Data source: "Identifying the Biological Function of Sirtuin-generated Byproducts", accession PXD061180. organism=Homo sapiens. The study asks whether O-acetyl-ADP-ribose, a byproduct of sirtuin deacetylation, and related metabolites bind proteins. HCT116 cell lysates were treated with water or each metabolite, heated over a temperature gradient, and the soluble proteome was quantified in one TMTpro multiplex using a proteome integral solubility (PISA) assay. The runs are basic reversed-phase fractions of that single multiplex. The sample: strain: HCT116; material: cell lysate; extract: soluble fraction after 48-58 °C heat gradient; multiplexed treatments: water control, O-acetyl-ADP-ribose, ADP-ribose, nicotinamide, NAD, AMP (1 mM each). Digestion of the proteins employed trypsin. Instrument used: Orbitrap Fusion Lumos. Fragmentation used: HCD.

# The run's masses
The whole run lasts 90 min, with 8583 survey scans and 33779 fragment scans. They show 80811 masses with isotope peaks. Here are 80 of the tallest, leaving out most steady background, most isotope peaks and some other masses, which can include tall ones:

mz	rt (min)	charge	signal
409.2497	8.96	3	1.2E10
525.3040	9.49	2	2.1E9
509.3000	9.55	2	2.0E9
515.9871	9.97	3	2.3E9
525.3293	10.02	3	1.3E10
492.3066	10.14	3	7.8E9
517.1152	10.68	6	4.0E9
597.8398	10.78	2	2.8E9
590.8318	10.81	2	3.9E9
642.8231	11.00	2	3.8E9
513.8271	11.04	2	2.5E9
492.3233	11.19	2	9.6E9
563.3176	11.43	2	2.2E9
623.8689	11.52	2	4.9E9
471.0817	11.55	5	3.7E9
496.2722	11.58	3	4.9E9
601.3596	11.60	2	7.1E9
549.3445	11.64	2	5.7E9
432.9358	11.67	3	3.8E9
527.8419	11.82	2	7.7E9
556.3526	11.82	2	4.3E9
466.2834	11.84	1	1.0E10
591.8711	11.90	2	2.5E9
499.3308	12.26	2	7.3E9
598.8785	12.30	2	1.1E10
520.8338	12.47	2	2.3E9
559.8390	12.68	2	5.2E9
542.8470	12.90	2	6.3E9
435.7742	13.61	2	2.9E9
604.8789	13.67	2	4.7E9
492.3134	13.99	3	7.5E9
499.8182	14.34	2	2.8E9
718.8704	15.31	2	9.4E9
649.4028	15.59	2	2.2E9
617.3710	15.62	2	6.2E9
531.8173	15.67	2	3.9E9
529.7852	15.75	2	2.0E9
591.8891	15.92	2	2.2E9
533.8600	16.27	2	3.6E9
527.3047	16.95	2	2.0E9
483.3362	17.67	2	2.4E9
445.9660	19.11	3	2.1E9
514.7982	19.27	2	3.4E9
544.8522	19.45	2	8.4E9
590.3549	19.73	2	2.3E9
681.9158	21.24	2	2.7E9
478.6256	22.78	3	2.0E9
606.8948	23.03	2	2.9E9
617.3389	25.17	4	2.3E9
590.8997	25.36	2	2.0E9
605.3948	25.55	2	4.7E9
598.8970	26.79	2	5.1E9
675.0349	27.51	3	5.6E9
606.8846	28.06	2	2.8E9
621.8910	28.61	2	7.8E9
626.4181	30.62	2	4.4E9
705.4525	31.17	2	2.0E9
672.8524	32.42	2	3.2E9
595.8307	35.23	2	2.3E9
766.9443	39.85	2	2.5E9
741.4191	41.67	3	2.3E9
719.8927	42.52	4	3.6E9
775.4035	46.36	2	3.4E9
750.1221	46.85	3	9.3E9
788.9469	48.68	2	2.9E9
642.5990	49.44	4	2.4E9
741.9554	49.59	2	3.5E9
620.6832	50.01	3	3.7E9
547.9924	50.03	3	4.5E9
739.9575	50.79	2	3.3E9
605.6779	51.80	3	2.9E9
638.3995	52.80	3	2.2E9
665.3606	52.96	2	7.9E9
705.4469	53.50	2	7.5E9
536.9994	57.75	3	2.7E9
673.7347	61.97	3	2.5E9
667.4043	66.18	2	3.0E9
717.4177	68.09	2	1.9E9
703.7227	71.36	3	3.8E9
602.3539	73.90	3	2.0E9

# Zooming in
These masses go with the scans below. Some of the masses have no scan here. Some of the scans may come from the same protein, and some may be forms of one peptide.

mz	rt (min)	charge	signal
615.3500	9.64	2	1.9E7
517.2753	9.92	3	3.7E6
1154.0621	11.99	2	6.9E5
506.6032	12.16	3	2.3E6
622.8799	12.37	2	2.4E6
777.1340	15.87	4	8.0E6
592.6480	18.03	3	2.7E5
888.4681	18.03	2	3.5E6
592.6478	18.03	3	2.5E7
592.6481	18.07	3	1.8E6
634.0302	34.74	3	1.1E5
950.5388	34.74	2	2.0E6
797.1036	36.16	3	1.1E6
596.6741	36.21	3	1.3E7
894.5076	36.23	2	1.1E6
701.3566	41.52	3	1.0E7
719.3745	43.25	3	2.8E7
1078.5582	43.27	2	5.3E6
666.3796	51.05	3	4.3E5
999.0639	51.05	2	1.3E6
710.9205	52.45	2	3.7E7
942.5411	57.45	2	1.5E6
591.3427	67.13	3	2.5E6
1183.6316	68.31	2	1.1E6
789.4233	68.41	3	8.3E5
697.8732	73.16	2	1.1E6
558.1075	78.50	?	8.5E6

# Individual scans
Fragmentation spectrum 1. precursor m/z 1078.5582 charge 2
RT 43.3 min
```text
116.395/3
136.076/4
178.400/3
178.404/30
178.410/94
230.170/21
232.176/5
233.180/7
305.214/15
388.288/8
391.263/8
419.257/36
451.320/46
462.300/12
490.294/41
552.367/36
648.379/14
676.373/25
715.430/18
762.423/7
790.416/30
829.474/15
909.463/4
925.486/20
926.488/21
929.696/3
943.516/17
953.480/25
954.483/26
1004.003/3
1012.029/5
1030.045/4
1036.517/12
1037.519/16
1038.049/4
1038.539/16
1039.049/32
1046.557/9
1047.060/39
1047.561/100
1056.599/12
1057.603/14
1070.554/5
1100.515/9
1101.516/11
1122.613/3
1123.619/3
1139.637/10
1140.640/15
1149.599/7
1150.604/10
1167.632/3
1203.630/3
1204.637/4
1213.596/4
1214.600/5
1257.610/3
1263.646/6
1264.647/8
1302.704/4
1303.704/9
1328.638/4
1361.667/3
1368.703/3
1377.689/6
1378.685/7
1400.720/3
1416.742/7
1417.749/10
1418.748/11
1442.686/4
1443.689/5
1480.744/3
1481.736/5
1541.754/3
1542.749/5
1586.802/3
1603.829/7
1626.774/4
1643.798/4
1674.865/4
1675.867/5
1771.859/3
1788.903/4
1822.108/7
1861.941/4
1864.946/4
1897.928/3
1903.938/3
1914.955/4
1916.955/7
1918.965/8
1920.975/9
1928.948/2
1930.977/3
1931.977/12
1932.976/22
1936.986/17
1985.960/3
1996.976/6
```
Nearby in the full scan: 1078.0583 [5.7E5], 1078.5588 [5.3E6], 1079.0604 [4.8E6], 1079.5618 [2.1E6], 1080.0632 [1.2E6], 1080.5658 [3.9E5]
Candidates, best first:
* [TMTpro]-NAWNYM[Oxidation]LNNYTK[TMTpro] (confidence 99%)
Identified fragments: 451.320: y1, 552.367: y2, 715.430: y3, 829.474: y4, 943.516: y5, 1056.599: y6, 1203.630: y7, 1480.744: y9, 419.257: b1, 490.294: b2, 676.373: b3, 790.416: b4, 953.480: b5, 1100.515: b6, 1213.596: b7, 926.488: y5-NH3, 1139.637: y7-CH4SO, 1302.704: y8-CH4SO, 1416.742: y9-CH4SO, 1036.517: b6-CH4SO, 1149.599: b7-CH4SO, 1263.646: b8-CH4SO, 1377.689: b9-CH4SO, 391.263: a1, 462.300: a2, 648.379: a3, 762.423: a4, 925.486: a5, 1046.557: precursor-CH4SO++, 136.076: imm(Y), 305.214: intact tag, 954.483: b5 13C, 1057.603: y6 13C, 1101.516: b6 13C, 1204.637: y7 13C, 1214.600: b7 13C, 1264.647: b8-CH4SO 13C, 1378.685: b9-CH4SO 13C, 1417.749: y9-CH4SO 13C, 1418.748: y9-CH4SO 13C2, 1481.736: y9 13C

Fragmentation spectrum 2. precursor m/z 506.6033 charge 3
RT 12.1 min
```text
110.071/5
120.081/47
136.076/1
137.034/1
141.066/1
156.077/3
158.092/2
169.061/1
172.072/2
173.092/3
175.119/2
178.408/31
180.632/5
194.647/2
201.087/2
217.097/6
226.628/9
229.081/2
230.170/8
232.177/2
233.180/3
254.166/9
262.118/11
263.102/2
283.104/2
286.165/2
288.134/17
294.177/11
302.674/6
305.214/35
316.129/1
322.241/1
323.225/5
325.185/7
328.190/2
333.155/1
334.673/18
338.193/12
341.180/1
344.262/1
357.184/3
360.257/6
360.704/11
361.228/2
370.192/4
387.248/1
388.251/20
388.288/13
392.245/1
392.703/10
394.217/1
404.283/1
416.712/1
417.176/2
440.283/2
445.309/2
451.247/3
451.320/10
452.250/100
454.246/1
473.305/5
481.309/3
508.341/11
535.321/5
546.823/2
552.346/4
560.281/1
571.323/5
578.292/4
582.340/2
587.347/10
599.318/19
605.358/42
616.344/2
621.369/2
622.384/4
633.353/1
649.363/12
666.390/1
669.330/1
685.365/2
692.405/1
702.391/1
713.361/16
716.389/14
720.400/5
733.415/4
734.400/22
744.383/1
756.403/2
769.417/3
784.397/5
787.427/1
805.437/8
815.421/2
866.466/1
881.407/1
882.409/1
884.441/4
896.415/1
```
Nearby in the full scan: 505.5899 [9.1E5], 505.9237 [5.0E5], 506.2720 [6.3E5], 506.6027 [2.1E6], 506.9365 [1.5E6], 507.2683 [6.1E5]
Candidates, best first:
* [TMTpro]-M[Oxidation]FNAEN[Ammonia-loss]GK[TMTpro] (confidence 70%)
* something unlisted (confidence 30%)
Identified fragments: 451.320: y1, 508.341: y2, 605.358: y3, 734.400: y4, 805.437: y5, 452.250: b1, 599.318: b2, 713.361: b3, 784.397: b4, 587.347: y3-H2O, 716.389: y4-H2O, 787.427: y5-H2O, 394.217: y5-H2O++, 535.321: b2-CH4SO, 649.363: b3-CH4SO, 720.400: b4-CH4SO, 896.415: b5-NH3, 571.323: a2, 685.365: a3, 756.403: a4, 173.092: internal-AE-CO, 201.087: internal-AE, 262.118: internal-FN, 333.155: internal-FNA, 120.081: imm(F), 305.214: intact tag

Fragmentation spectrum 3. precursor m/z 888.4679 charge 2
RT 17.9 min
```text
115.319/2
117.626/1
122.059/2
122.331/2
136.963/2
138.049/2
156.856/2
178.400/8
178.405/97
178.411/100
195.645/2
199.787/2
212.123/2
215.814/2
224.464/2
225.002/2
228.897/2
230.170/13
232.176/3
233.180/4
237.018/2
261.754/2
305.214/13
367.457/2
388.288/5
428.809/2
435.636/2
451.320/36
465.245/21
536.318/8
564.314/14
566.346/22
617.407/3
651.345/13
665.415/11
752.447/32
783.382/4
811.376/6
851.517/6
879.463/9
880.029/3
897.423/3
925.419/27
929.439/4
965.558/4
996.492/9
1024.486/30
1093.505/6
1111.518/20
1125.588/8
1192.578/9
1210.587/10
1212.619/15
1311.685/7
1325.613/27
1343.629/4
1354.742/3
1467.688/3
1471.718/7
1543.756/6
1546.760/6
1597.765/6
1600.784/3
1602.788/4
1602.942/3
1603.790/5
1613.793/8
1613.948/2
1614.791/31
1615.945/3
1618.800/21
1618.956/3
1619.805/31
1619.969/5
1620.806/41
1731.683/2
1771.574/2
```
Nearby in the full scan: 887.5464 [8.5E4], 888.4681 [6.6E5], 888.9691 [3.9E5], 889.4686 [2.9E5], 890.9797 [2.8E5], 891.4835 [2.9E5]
Candidates, best first:
* [TMTpro]-C[Carbamidomethyl]VSC[Carbamidomethyl]NVSVDK[TMTpro] (confidence 99%)
Identified fragments: 451.320: y1, 566.346: y2, 665.415: y3, 752.447: y4, 851.517: y5, 965.558: y6, 1125.588: y7, 1212.619: y8, 1311.685: y9, 465.245: b1, 564.314: b2, 651.345: b3, 811.376: b4, 925.419: b5, 1024.486: b6, 1111.518: b7, 1210.587: b8, 1325.613: b9, 1093.505: b7-H2O, 1192.578: b8-H2O, 536.318: a2, 783.382: a4, 897.423: a5, 996.492: a6, 879.463: precursor-H2O++, 305.214: intact tag

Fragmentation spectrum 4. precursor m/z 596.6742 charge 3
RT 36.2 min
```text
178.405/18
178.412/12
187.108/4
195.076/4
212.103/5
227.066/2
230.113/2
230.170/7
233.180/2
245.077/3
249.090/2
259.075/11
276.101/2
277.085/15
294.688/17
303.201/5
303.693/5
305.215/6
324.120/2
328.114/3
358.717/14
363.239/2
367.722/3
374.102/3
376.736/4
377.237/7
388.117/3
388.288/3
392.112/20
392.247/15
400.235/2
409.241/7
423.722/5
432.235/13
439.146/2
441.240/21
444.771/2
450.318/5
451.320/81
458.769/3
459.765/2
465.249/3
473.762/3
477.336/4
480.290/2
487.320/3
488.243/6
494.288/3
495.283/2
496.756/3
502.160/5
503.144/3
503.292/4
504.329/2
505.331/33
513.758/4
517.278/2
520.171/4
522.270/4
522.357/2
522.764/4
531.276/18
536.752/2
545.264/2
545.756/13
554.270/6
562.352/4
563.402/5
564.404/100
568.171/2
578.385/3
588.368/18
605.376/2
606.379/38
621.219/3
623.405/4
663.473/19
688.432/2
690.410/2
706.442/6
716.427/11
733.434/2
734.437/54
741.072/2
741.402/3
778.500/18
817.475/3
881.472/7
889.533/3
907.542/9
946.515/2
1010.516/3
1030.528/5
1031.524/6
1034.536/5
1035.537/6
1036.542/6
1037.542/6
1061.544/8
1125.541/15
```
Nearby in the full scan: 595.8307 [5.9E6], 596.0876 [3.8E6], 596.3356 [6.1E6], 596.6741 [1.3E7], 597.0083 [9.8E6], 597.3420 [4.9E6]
Candidates, best first:
* [TMTpro]-SLTQM[Oxidation]EDVLK[TMTpro] (confidence 99%)
Identified fragments: 451.320: y1, 564.404: y2, 663.473: y3, 778.500: y4, 907.542: y5, 392.247: b1, 505.331: b2, 606.379: b3, 734.437: b4, 881.472: b5, 1010.516: b6, 1125.541: b7, 889.533: y5-H2O, 1037.542: y6-NH3, 487.320: b2-H2O, 588.368: b3-H2O, 716.427: b4-H2O, 817.475: b5-CH4SO, 946.515: b6-CH4SO, 1061.544: b7-CH4SO, 477.336: a2, 578.385: a3, 706.442: a4, 212.103: internal-TQ-H2O, 227.066: internal-ED-H2O, 230.113: internal-TQ, 245.077: internal-ED, 249.090: internal-M[Oxidation]E-CO, 259.075: internal-M[Oxidation]E-H2O, 276.101: internal-QM[Oxidation], 277.085: internal-M[Oxidation]E, 374.102: internal-M[Oxidation]ED-H2O, 392.112: internal-M[Oxidation]ED, 520.171: internal-QM[Oxidation]ED, 305.215: intact tag

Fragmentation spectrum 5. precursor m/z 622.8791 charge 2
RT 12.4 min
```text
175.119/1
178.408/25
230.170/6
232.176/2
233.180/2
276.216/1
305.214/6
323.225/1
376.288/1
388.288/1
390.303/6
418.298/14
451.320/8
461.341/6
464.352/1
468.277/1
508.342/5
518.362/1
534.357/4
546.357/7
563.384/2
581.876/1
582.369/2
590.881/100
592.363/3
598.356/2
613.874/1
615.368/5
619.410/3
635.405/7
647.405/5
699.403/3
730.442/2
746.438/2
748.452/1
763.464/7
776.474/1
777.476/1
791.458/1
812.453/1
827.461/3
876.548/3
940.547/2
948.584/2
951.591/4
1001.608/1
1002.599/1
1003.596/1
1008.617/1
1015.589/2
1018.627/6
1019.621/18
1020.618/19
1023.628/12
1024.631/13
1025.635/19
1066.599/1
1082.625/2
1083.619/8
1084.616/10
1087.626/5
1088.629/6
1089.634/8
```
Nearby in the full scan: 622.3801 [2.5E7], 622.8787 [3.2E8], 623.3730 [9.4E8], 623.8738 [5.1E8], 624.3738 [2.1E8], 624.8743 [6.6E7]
Candidates, best first: unassigned

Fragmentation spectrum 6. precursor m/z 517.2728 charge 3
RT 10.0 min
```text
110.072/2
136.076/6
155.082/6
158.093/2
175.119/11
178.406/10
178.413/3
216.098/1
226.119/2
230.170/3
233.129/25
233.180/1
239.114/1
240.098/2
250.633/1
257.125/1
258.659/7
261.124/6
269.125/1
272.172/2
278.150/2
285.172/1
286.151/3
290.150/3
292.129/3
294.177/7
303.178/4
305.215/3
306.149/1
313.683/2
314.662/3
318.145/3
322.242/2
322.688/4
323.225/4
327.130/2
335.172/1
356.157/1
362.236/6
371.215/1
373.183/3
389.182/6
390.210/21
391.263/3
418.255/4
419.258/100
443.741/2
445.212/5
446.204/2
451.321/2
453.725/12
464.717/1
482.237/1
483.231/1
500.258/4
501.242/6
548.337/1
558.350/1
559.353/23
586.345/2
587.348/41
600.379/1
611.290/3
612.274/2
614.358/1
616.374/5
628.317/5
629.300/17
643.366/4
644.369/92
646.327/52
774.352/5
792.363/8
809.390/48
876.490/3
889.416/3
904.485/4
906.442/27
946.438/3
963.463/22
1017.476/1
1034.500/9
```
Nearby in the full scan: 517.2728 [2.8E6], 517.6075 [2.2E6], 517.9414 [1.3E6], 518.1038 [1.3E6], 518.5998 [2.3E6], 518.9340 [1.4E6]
Candidates, best first:
* [TMTpro]-GGPAGPYQQSQR (confidence 99%)
Identified fragments: 175.119: y1, 303.178: y2, 390.210: y3, 646.327: y5, 809.390: y6, 906.442: y7, 453.725: y7++, 963.463: y8, 482.237: y8++, 1034.500: y9, 362.236: b1, 419.258: b2, 587.348: b4, 644.369: b5, 904.485: b7, 158.093: y1-NH3, 286.151: y2-NH3, 373.183: y3-NH3, 500.258: y4-H2O, 501.242: y4-NH3, 250.633: y4-H2O++, 628.317: y5-H2O, 629.300: y5-NH3, 314.662: y5-H2O++, 792.363: y6-NH3, 889.416: y7-NH3, 445.212: y7-NH3++, 946.438: y8-NH3, 1017.476: y9-NH3, 391.263: a2, 559.353: a4, 616.374: a5, 876.490: a7, 155.082: internal-GP, 216.098: internal-QS, 226.119: internal-GPA, 233.129: internal-PY-CO, 257.125: internal-QQ, 261.124: internal-PY, 292.129: internal-YQ, 318.145: internal-GPY, 389.182: internal-PYQ, 446.204: internal-GPYQ, 136.076: imm(Y), 305.215: intact tag

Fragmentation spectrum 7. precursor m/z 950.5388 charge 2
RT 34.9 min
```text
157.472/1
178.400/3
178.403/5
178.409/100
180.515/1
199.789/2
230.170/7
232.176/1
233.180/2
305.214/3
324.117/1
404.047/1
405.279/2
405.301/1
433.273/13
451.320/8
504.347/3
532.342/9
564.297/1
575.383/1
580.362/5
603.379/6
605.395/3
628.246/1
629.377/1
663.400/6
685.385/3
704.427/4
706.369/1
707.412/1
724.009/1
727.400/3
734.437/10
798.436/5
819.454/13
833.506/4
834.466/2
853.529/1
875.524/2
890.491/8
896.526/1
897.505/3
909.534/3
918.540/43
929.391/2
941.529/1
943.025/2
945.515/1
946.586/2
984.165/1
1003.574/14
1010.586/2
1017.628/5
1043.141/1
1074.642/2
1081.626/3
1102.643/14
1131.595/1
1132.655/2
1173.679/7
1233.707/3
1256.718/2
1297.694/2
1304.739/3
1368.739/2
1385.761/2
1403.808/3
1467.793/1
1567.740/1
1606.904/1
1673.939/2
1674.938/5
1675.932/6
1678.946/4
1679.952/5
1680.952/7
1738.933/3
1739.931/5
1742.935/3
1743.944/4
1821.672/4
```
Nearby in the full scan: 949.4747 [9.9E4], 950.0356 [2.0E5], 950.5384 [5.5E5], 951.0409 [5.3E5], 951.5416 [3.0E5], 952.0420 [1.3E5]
Candidates, best first:
* [TMTpro]-QVATDALVAM[Oxidation]EK[TMTpro] (confidence 99%)
Identified fragments: 451.320: y1, 580.362: y2, 727.400: y3, 798.436: y4, 897.505: y5, 1010.586: y6, 1081.626: y7, 1297.694: y9, 1368.739: y10, 1467.793: y11, 433.273: b1, 532.342: b2, 603.379: b3, 704.427: b4, 819.454: b5, 890.491: b6, 1003.574: b7, 1102.643: b8, 1173.679: b9, 663.400: y3-CH4SO, 734.437: y4-CH4SO, 833.506: y5-CH4SO, 946.586: y6-CH4SO, 1017.628: y7-CH4SO, 1132.655: y8-CH4SO, 1233.707: y9-CH4SO, 1304.739: y10-CH4SO, 1403.808: y11-CH4SO, 1256.718: b10-CH4SO, 1385.761: b11-CH4SO, 405.279: a1, 504.347: a2, 575.383: a3, 1074.642: a8, 918.540: precursor-CH4SO++, 941.529: precursor-H2O++, 305.214: intact tag

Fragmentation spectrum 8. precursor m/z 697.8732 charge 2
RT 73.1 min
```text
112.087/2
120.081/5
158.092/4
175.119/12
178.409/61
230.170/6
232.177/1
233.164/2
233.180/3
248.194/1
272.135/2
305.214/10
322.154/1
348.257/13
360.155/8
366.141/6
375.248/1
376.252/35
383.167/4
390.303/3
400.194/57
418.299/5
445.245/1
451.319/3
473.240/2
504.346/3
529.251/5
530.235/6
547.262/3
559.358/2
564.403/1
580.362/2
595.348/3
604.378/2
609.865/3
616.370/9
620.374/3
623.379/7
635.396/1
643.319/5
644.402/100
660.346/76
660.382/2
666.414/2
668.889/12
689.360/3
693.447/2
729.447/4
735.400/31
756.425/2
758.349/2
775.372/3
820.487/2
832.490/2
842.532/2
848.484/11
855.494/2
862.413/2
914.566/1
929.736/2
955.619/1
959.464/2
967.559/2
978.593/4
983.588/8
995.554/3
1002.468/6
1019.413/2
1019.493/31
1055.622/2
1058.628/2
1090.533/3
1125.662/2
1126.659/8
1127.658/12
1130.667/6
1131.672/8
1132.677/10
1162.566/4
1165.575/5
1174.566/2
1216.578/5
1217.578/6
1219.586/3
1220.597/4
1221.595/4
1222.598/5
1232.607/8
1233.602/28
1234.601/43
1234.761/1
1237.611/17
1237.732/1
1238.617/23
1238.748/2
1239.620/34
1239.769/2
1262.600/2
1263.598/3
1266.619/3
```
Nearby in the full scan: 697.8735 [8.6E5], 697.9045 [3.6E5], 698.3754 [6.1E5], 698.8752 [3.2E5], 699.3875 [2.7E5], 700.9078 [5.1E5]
Candidates, best first: no peptide assigned

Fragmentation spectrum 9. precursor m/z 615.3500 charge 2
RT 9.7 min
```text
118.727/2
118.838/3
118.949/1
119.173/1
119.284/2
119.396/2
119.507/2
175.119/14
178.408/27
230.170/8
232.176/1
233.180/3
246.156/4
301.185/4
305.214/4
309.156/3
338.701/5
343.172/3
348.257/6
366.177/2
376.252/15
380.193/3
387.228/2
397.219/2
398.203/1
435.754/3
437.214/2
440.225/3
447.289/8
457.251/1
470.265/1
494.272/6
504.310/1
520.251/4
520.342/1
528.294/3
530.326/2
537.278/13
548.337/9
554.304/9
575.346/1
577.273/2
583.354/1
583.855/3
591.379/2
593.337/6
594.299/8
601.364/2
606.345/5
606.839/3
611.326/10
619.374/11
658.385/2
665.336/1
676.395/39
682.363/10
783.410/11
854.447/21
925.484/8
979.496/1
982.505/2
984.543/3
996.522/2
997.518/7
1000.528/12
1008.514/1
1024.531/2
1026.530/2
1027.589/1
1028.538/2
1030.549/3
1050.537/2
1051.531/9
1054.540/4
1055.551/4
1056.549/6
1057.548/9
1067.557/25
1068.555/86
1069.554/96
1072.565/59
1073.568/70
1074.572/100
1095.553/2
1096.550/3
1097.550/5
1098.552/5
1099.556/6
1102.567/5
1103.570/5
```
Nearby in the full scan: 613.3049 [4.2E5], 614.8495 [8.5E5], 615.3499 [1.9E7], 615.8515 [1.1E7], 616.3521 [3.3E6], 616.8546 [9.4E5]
Candidates, best first:
* [TMTpro]-AATAGPPNAR (confidence 99%)
Identified fragments: 175.119: y1, 246.156: y2, 457.251: y4, 554.304: y5, 611.326: y6, 682.363: y7, 783.410: y8, 854.447: y9, 376.252: b1, 447.289: b2, 548.337: b3, 619.374: b4, 676.395: b5, 984.543: b8, 343.172: y3-NH3, 440.225: y4-NH3, 537.278: y5-NH3, 594.299: y6-NH3, 665.336: y7-NH3, 530.326: b3-H2O, 601.364: b4-H2O, 658.385: b5-H2O, 348.257: a1, 520.342: a3, 591.379: a4, 606.345: precursor-H2O++, 606.839: precursor-NH3++, 309.156: internal-PPN, 366.177: internal-GPPN, 380.193: internal-PPNA, 305.214: intact tag

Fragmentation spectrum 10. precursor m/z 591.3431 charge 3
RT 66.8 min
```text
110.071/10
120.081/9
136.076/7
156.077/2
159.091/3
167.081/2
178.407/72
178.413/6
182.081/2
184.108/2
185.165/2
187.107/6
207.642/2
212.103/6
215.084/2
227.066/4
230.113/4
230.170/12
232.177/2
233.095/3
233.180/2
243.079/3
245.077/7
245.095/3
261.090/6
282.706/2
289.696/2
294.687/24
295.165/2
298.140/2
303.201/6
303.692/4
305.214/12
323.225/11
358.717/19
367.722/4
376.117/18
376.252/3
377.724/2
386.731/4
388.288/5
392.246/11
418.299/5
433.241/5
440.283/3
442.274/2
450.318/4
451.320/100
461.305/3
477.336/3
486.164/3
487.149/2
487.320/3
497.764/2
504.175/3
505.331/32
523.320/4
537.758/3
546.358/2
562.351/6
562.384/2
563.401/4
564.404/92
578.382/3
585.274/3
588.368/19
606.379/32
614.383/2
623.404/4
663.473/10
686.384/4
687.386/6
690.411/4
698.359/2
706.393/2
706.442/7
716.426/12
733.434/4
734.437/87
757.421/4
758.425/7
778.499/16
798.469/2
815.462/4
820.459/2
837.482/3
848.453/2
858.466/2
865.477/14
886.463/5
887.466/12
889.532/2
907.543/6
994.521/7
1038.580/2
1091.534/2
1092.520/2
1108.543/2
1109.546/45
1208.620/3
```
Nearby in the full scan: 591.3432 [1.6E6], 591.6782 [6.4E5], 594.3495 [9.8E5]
Relative to scan 4, this peptide measures about 15.99 Da lighter. Recurring here: scan 4's b2, b3, b4, y1, y2, y3, y4 and y5. Shifted by that mass: that scan's b5 to 865.477, b6 to 994.521, b7 to 1109.546.
Candidates, best first:
* [TMTpro]-SLTQMEDVLK[TMTpro] (confidence 99%)
Identified fragments: 451.320: y1, 564.404: y2, 282.706: y2++, 663.473: y3, 778.499: y4, 907.543: y5, 1038.580: y6, 392.246: b1, 505.331: b2, 606.379: b3, 734.437: b4, 865.477: b5, 994.521: b6, 1109.546: b7, 1208.620: b8, 889.532: y5-H2O, 487.320: b2-H2O, 588.368: b3-H2O, 716.426: b4-H2O, 848.453: b5-NH3, 1091.534: b7-H2O, 1092.520: b7-NH3, 477.336: a2, 578.382: a3, 706.442: a4, 837.482: a5, 212.103: internal-TQ-H2O, 227.066: internal-ED-H2O, 230.113: internal-TQ, 233.095: internal-ME-CO, 243.079: internal-ME-H2O, 245.077: internal-ED, 261.090: internal-ME, 376.117: internal-MED, 504.175: internal-QMED, 305.214: intact tag

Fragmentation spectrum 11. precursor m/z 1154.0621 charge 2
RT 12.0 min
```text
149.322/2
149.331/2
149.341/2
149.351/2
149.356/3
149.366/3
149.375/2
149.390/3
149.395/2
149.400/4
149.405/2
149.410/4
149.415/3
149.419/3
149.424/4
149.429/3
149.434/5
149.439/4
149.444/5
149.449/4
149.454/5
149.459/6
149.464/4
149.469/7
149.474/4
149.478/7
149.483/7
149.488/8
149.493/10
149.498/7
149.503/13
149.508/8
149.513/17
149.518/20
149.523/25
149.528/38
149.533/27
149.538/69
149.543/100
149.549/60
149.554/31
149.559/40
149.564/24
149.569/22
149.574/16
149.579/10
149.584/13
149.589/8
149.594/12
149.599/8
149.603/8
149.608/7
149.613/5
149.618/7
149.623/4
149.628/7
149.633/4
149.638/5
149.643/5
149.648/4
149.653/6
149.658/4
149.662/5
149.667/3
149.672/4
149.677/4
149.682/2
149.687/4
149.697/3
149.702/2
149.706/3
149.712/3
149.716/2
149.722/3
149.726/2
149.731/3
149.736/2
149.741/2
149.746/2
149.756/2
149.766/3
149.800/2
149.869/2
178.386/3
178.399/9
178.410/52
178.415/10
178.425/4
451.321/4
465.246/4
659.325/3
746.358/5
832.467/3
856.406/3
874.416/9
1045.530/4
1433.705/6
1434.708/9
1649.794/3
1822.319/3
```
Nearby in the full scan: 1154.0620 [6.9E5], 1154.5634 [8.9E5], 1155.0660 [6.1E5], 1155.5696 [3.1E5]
Candidates, best first:
* [TMTpro]-C[Carbamidomethyl]GHSQPQYGTFC[Carbamidomethyl]EK[TMTpro] (confidence 90%)
Identified fragments: 451.321: y1, 1045.530: y6, 1433.705: y9, 465.246: b1, 659.325: b3, 746.358: b4, 874.416: b5, 856.406: b5-H2O, 1434.708: y9 13C

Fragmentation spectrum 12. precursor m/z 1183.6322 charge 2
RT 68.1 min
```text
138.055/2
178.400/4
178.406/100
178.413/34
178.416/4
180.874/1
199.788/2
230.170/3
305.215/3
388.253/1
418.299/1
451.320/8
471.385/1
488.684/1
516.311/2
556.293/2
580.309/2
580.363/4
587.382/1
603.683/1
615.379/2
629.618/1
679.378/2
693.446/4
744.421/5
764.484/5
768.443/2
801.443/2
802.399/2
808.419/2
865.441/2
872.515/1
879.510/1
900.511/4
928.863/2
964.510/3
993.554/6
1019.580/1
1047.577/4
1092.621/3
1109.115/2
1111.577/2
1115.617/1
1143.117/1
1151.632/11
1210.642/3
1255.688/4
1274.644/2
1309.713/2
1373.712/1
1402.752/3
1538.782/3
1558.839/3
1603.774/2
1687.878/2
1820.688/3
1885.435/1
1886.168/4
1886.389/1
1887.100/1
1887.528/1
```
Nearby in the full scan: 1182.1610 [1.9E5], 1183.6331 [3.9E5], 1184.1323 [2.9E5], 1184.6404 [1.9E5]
Candidates, best first:
* [TMTpro]-M[Oxidation]QVEGVFYVNDALEK[TMTpro] (confidence 99%)
Identified fragments: 451.320: y1, 580.363: y2, 693.446: y3, 764.484: y4, 879.510: y5, 993.554: y6, 1092.621: y7, 1255.688: y8, 1402.752: y9, 1558.839: y11, 1687.878: y12, 580.309: b2, 679.378: b3, 808.419: b4, 865.441: b5, 964.510: b6, 1111.577: b7, 1274.644: b8, 1373.712: b9, 516.311: b2-CH4SO, 615.379: b3-CH4SO, 744.421: b4-CH4SO, 801.443: b5-CH4SO, 900.511: b6-CH4SO, 1047.577: b7-CH4SO, 1210.642: b8-CH4SO, 1309.713: b9-CH4SO, 1538.782: b11-CH4SO, 1151.632: precursor-CH4SO++, 305.215: intact tag

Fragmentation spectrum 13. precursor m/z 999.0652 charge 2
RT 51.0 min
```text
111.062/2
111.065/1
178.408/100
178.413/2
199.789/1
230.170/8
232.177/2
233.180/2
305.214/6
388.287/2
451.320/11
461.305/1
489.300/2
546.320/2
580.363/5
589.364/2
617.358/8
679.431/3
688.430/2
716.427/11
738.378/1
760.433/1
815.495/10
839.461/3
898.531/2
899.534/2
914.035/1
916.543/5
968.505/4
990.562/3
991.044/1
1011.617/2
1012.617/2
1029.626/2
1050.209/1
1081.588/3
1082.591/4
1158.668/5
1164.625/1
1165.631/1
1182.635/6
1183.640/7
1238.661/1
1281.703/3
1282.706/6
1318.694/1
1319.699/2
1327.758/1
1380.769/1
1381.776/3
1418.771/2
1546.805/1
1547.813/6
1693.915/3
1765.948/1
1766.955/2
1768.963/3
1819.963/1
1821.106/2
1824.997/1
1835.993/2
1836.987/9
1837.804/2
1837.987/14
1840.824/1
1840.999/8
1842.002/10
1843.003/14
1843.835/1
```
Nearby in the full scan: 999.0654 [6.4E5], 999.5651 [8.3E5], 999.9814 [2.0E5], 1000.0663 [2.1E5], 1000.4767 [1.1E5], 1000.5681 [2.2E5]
Candidates, best first:
* [TMTpro]-PSGAVVTLEC[Carbamidomethyl]VEK[TMTpro] (confidence 99%)
Identified fragments: 451.320: y1, 580.363: y2, 679.431: y3, 839.461: y4, 968.505: y5, 1081.588: y6, 1182.635: y7, 1281.703: y8, 1380.769: y9, 489.300: b2, 546.320: b3, 617.358: b4, 716.427: b5, 815.495: b6, 916.543: b7, 1029.626: b8, 1158.668: b9, 1318.694: b10, 1546.805: b12, 1164.625: y7-H2O, 898.531: b7-H2O, 1011.617: b8-H2O, 461.305: a2, 589.364: a4, 688.430: a5, 305.214: intact tag, 899.534: b7-H2O 13C, 1012.617: b8-H2O 13C, 1165.631: y7-H2O 13C, 1183.640: y7 13C

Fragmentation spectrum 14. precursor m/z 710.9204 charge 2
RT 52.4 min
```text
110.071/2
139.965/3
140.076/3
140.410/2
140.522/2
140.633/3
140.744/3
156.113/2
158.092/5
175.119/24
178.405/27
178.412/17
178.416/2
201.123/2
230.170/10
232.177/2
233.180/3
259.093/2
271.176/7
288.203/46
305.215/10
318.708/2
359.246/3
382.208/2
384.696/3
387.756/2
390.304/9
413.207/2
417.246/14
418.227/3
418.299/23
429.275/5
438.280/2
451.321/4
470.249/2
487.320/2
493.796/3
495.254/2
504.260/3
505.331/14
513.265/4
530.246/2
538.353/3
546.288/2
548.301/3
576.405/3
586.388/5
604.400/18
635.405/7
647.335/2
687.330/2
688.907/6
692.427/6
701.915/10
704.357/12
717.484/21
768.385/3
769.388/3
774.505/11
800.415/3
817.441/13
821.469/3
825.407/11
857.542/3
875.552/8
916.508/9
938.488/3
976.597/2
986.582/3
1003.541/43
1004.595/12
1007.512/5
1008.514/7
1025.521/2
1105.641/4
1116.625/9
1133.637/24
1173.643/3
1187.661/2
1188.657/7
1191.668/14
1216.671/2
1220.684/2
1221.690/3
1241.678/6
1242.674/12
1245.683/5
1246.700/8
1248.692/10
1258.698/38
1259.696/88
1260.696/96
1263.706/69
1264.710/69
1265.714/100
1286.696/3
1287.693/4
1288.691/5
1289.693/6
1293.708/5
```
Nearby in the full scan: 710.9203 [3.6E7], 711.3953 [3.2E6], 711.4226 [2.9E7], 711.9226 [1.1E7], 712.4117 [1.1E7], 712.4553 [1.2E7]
Candidates, best first:
* [TMTpro]-LSVLGTEELR (confidence 99%)
Identified fragments: 175.119: y1, 288.203: y2, 417.246: y3, 546.288: y4, 647.335: y5, 704.357: y6, 817.441: y7, 916.508: y8, 1003.541: y9, 418.299: b1, 505.331: b2, 604.400: b3, 717.484: b4, 774.505: b5, 875.552: b6, 1004.595: b7, 1133.637: b8, 158.092: y1-NH3, 271.176: y2-NH3, 687.330: y6-NH3, 800.415: y7-NH3, 487.320: b2-H2O, 586.388: b3-H2O, 857.542: b6-H2O, 986.582: b7-H2O, 390.304: a1, 576.405: a3, 976.597: a7, 1105.641: a8, 701.915: precursor-H2O++, 305.215: intact tag

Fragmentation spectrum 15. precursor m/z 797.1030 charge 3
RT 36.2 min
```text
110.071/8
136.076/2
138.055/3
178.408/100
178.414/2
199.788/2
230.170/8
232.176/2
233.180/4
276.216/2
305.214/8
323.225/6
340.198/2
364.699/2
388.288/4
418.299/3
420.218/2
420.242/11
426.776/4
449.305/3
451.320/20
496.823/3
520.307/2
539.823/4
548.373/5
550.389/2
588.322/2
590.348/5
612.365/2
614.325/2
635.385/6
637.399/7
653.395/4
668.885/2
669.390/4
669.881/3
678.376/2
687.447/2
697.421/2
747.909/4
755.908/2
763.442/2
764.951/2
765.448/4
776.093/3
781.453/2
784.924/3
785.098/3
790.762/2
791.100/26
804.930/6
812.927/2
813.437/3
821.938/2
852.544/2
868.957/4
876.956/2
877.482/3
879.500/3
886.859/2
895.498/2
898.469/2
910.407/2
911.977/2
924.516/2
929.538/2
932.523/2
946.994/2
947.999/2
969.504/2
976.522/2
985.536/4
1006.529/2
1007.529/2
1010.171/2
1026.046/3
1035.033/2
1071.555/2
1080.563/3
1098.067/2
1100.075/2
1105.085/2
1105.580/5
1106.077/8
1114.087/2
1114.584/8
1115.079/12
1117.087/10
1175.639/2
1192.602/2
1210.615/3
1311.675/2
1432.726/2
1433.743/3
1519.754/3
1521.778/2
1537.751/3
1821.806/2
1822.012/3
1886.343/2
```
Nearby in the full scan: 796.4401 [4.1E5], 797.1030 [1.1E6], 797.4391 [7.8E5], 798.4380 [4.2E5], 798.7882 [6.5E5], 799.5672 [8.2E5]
Candidates, best first:
* [TMTpro]-DK[TMTpro]PETWENQW[Oxidation]K[TMTpro] (confidence 75%)
* something unlisted (confidence 25%)
Identified fragments: 451.320: y1, 653.395: y2, 781.453: y3, 895.498: y4, 1210.615: y6, 1311.675: y7, 1537.751: y9, 985.536: y10++, 420.242: b1, 852.544: b2, 426.776: b2++, 539.823: b4++, 590.348: b5++, 747.909: b7++, 804.930: b8++, 868.957: b9++, 635.385: y2-H2O, 763.442: y3-H2O, 877.482: y4-H2O, 1006.529: y5-H2O, 1192.602: y6-H2O, 1519.754: y9-H2O, 976.522: y10-H2O++, 791.100: precursor-H2O+++, 305.214: intact tag, 1007.529: y5-H2O 13C

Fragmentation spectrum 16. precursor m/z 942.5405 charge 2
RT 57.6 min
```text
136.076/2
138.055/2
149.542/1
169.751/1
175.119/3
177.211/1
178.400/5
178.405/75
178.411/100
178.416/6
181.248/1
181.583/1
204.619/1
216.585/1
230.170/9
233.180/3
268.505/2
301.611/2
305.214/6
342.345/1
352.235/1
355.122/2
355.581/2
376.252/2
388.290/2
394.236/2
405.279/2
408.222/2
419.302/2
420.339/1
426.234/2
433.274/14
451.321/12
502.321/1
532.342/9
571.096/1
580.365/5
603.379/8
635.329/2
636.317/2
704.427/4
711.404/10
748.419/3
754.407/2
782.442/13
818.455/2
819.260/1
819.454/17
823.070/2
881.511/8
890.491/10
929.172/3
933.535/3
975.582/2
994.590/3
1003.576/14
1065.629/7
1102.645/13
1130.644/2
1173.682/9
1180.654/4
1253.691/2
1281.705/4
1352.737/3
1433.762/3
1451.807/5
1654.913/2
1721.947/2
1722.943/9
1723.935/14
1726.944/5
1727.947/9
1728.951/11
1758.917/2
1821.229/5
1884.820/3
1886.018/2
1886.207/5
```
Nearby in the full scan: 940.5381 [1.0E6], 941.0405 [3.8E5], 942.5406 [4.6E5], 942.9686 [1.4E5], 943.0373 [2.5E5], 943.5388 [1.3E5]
Compared with scan 7, this peptide measures about 16.00 Da lighter. Shared peaks include scan 7's b4, b5, b6, b7, b8, b9, y1 and y2. Moved by the same mass: that scan's y3 to 711.404, y4 to 782.442, y5 to 881.511, y6 to 994.590, y7 to 1065.629.
Candidates, best first:
* [TMTpro]-QVATDALVAMEK[TMTpro] (confidence 99%)
Identified fragments: 451.321: y1, 580.365: y2, 711.404: y3, 782.442: y4, 881.511: y5, 994.590: y6, 1065.629: y7, 1180.654: y8, 1281.705: y9, 1352.737: y10, 1451.807: y11, 433.274: b1, 532.342: b2, 603.379: b3, 704.427: b4, 819.454: b5, 890.491: b6, 1003.576: b7, 1102.645: b8, 1173.682: b9, 1433.762: b11, 405.279: a1, 975.582: a7, 933.535: precursor-H2O++, 305.214: intact tag

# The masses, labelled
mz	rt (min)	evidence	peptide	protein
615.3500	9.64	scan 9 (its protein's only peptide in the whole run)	[TMTpro]-AATAGPPNAR	ZC3H4 (rests on one peptide)
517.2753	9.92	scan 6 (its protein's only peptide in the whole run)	[TMTpro]-GGPAGPYQQSQR	EARS2 (rests on one peptide)
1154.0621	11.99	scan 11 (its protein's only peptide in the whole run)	[TMTpro]-C[Carbamidomethyl]GHSQPQYGTFC[Carbamidomethyl]EK[TMTpro]	SGSH (rests on one peptide)
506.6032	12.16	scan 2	[TMTpro]-M[Oxidation]FNAEN[Ammonia-loss]GK[TMTpro] (uncertain)	TALDO1, if the peptide is right
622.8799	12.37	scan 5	no label	-
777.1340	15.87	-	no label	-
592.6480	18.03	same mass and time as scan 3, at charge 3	[TMTpro]-C[Carbamidomethyl]VSC[Carbamidomethyl]NVSVDK[TMTpro]	MIS18A
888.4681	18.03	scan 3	[TMTpro]-C[Carbamidomethyl]VSC[Carbamidomethyl]NVSVDK[TMTpro]	MIS18A
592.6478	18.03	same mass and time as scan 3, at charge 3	[TMTpro]-C[Carbamidomethyl]VSC[Carbamidomethyl]NVSVDK[TMTpro]	MIS18A
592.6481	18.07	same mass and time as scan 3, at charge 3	[TMTpro]-C[Carbamidomethyl]VSC[Carbamidomethyl]NVSVDK[TMTpro]	MIS18A
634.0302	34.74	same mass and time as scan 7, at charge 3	[TMTpro]-QVATDALVAM[Oxidation]EK[TMTpro]	RTCB
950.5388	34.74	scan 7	[TMTpro]-QVATDALVAM[Oxidation]EK[TMTpro]	RTCB
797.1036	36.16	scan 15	[TMTpro]-DK[TMTpro]PETWENQW[Oxidation]K[TMTpro] (uncertain)	MSMO1, if the peptide is right
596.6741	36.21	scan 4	[TMTpro]-SLTQM[Oxidation]EDVLK[TMTpro]	MIS18A
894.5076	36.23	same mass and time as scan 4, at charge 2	[TMTpro]-SLTQM[Oxidation]EDVLK[TMTpro]	MIS18A
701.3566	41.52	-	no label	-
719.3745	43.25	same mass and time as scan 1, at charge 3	[TMTpro]-NAWNYM[Oxidation]LNNYTK[TMTpro]	MSMO1
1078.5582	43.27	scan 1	[TMTpro]-NAWNYM[Oxidation]LNNYTK[TMTpro]	MSMO1
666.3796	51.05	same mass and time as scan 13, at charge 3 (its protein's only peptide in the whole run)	[TMTpro]-PSGAVVTLEC[Carbamidomethyl]VEK[TMTpro]	NOSIP (rests on one peptide)
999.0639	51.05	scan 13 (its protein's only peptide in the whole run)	[TMTpro]-PSGAVVTLEC[Carbamidomethyl]VEK[TMTpro]	NOSIP (rests on one peptide)
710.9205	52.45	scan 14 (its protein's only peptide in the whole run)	[TMTpro]-LSVLGTEELR	CFAP36 (rests on one peptide)
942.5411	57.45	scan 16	[TMTpro]-QVATDALVAMEK[TMTpro]	RTCB
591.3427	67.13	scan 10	[TMTpro]-SLTQMEDVLK[TMTpro]	MIS18A
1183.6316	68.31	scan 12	[TMTpro]-M[Oxidation]QVEGVFYVNDALEK[TMTpro]	RTCB
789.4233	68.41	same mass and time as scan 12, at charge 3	[TMTpro]-M[Oxidation]QVEGVFYVNDALEK[TMTpro]	RTCB
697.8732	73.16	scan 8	no label	-
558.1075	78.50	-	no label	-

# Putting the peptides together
- Scans 3, 4 and 10: 2 peptides of Protein Mis18-alpha (MIS18A, Q9NYP9). These scans cover residues 112-121 and 204-213 of its 233 residues.
- Scans 7, 12 and 16: 2 peptides of RNA-splicing ligase RtcB homolog (RTCB, Q9Y3I0). These scans cover residues 30-44 and 268-279 of its 505 residues.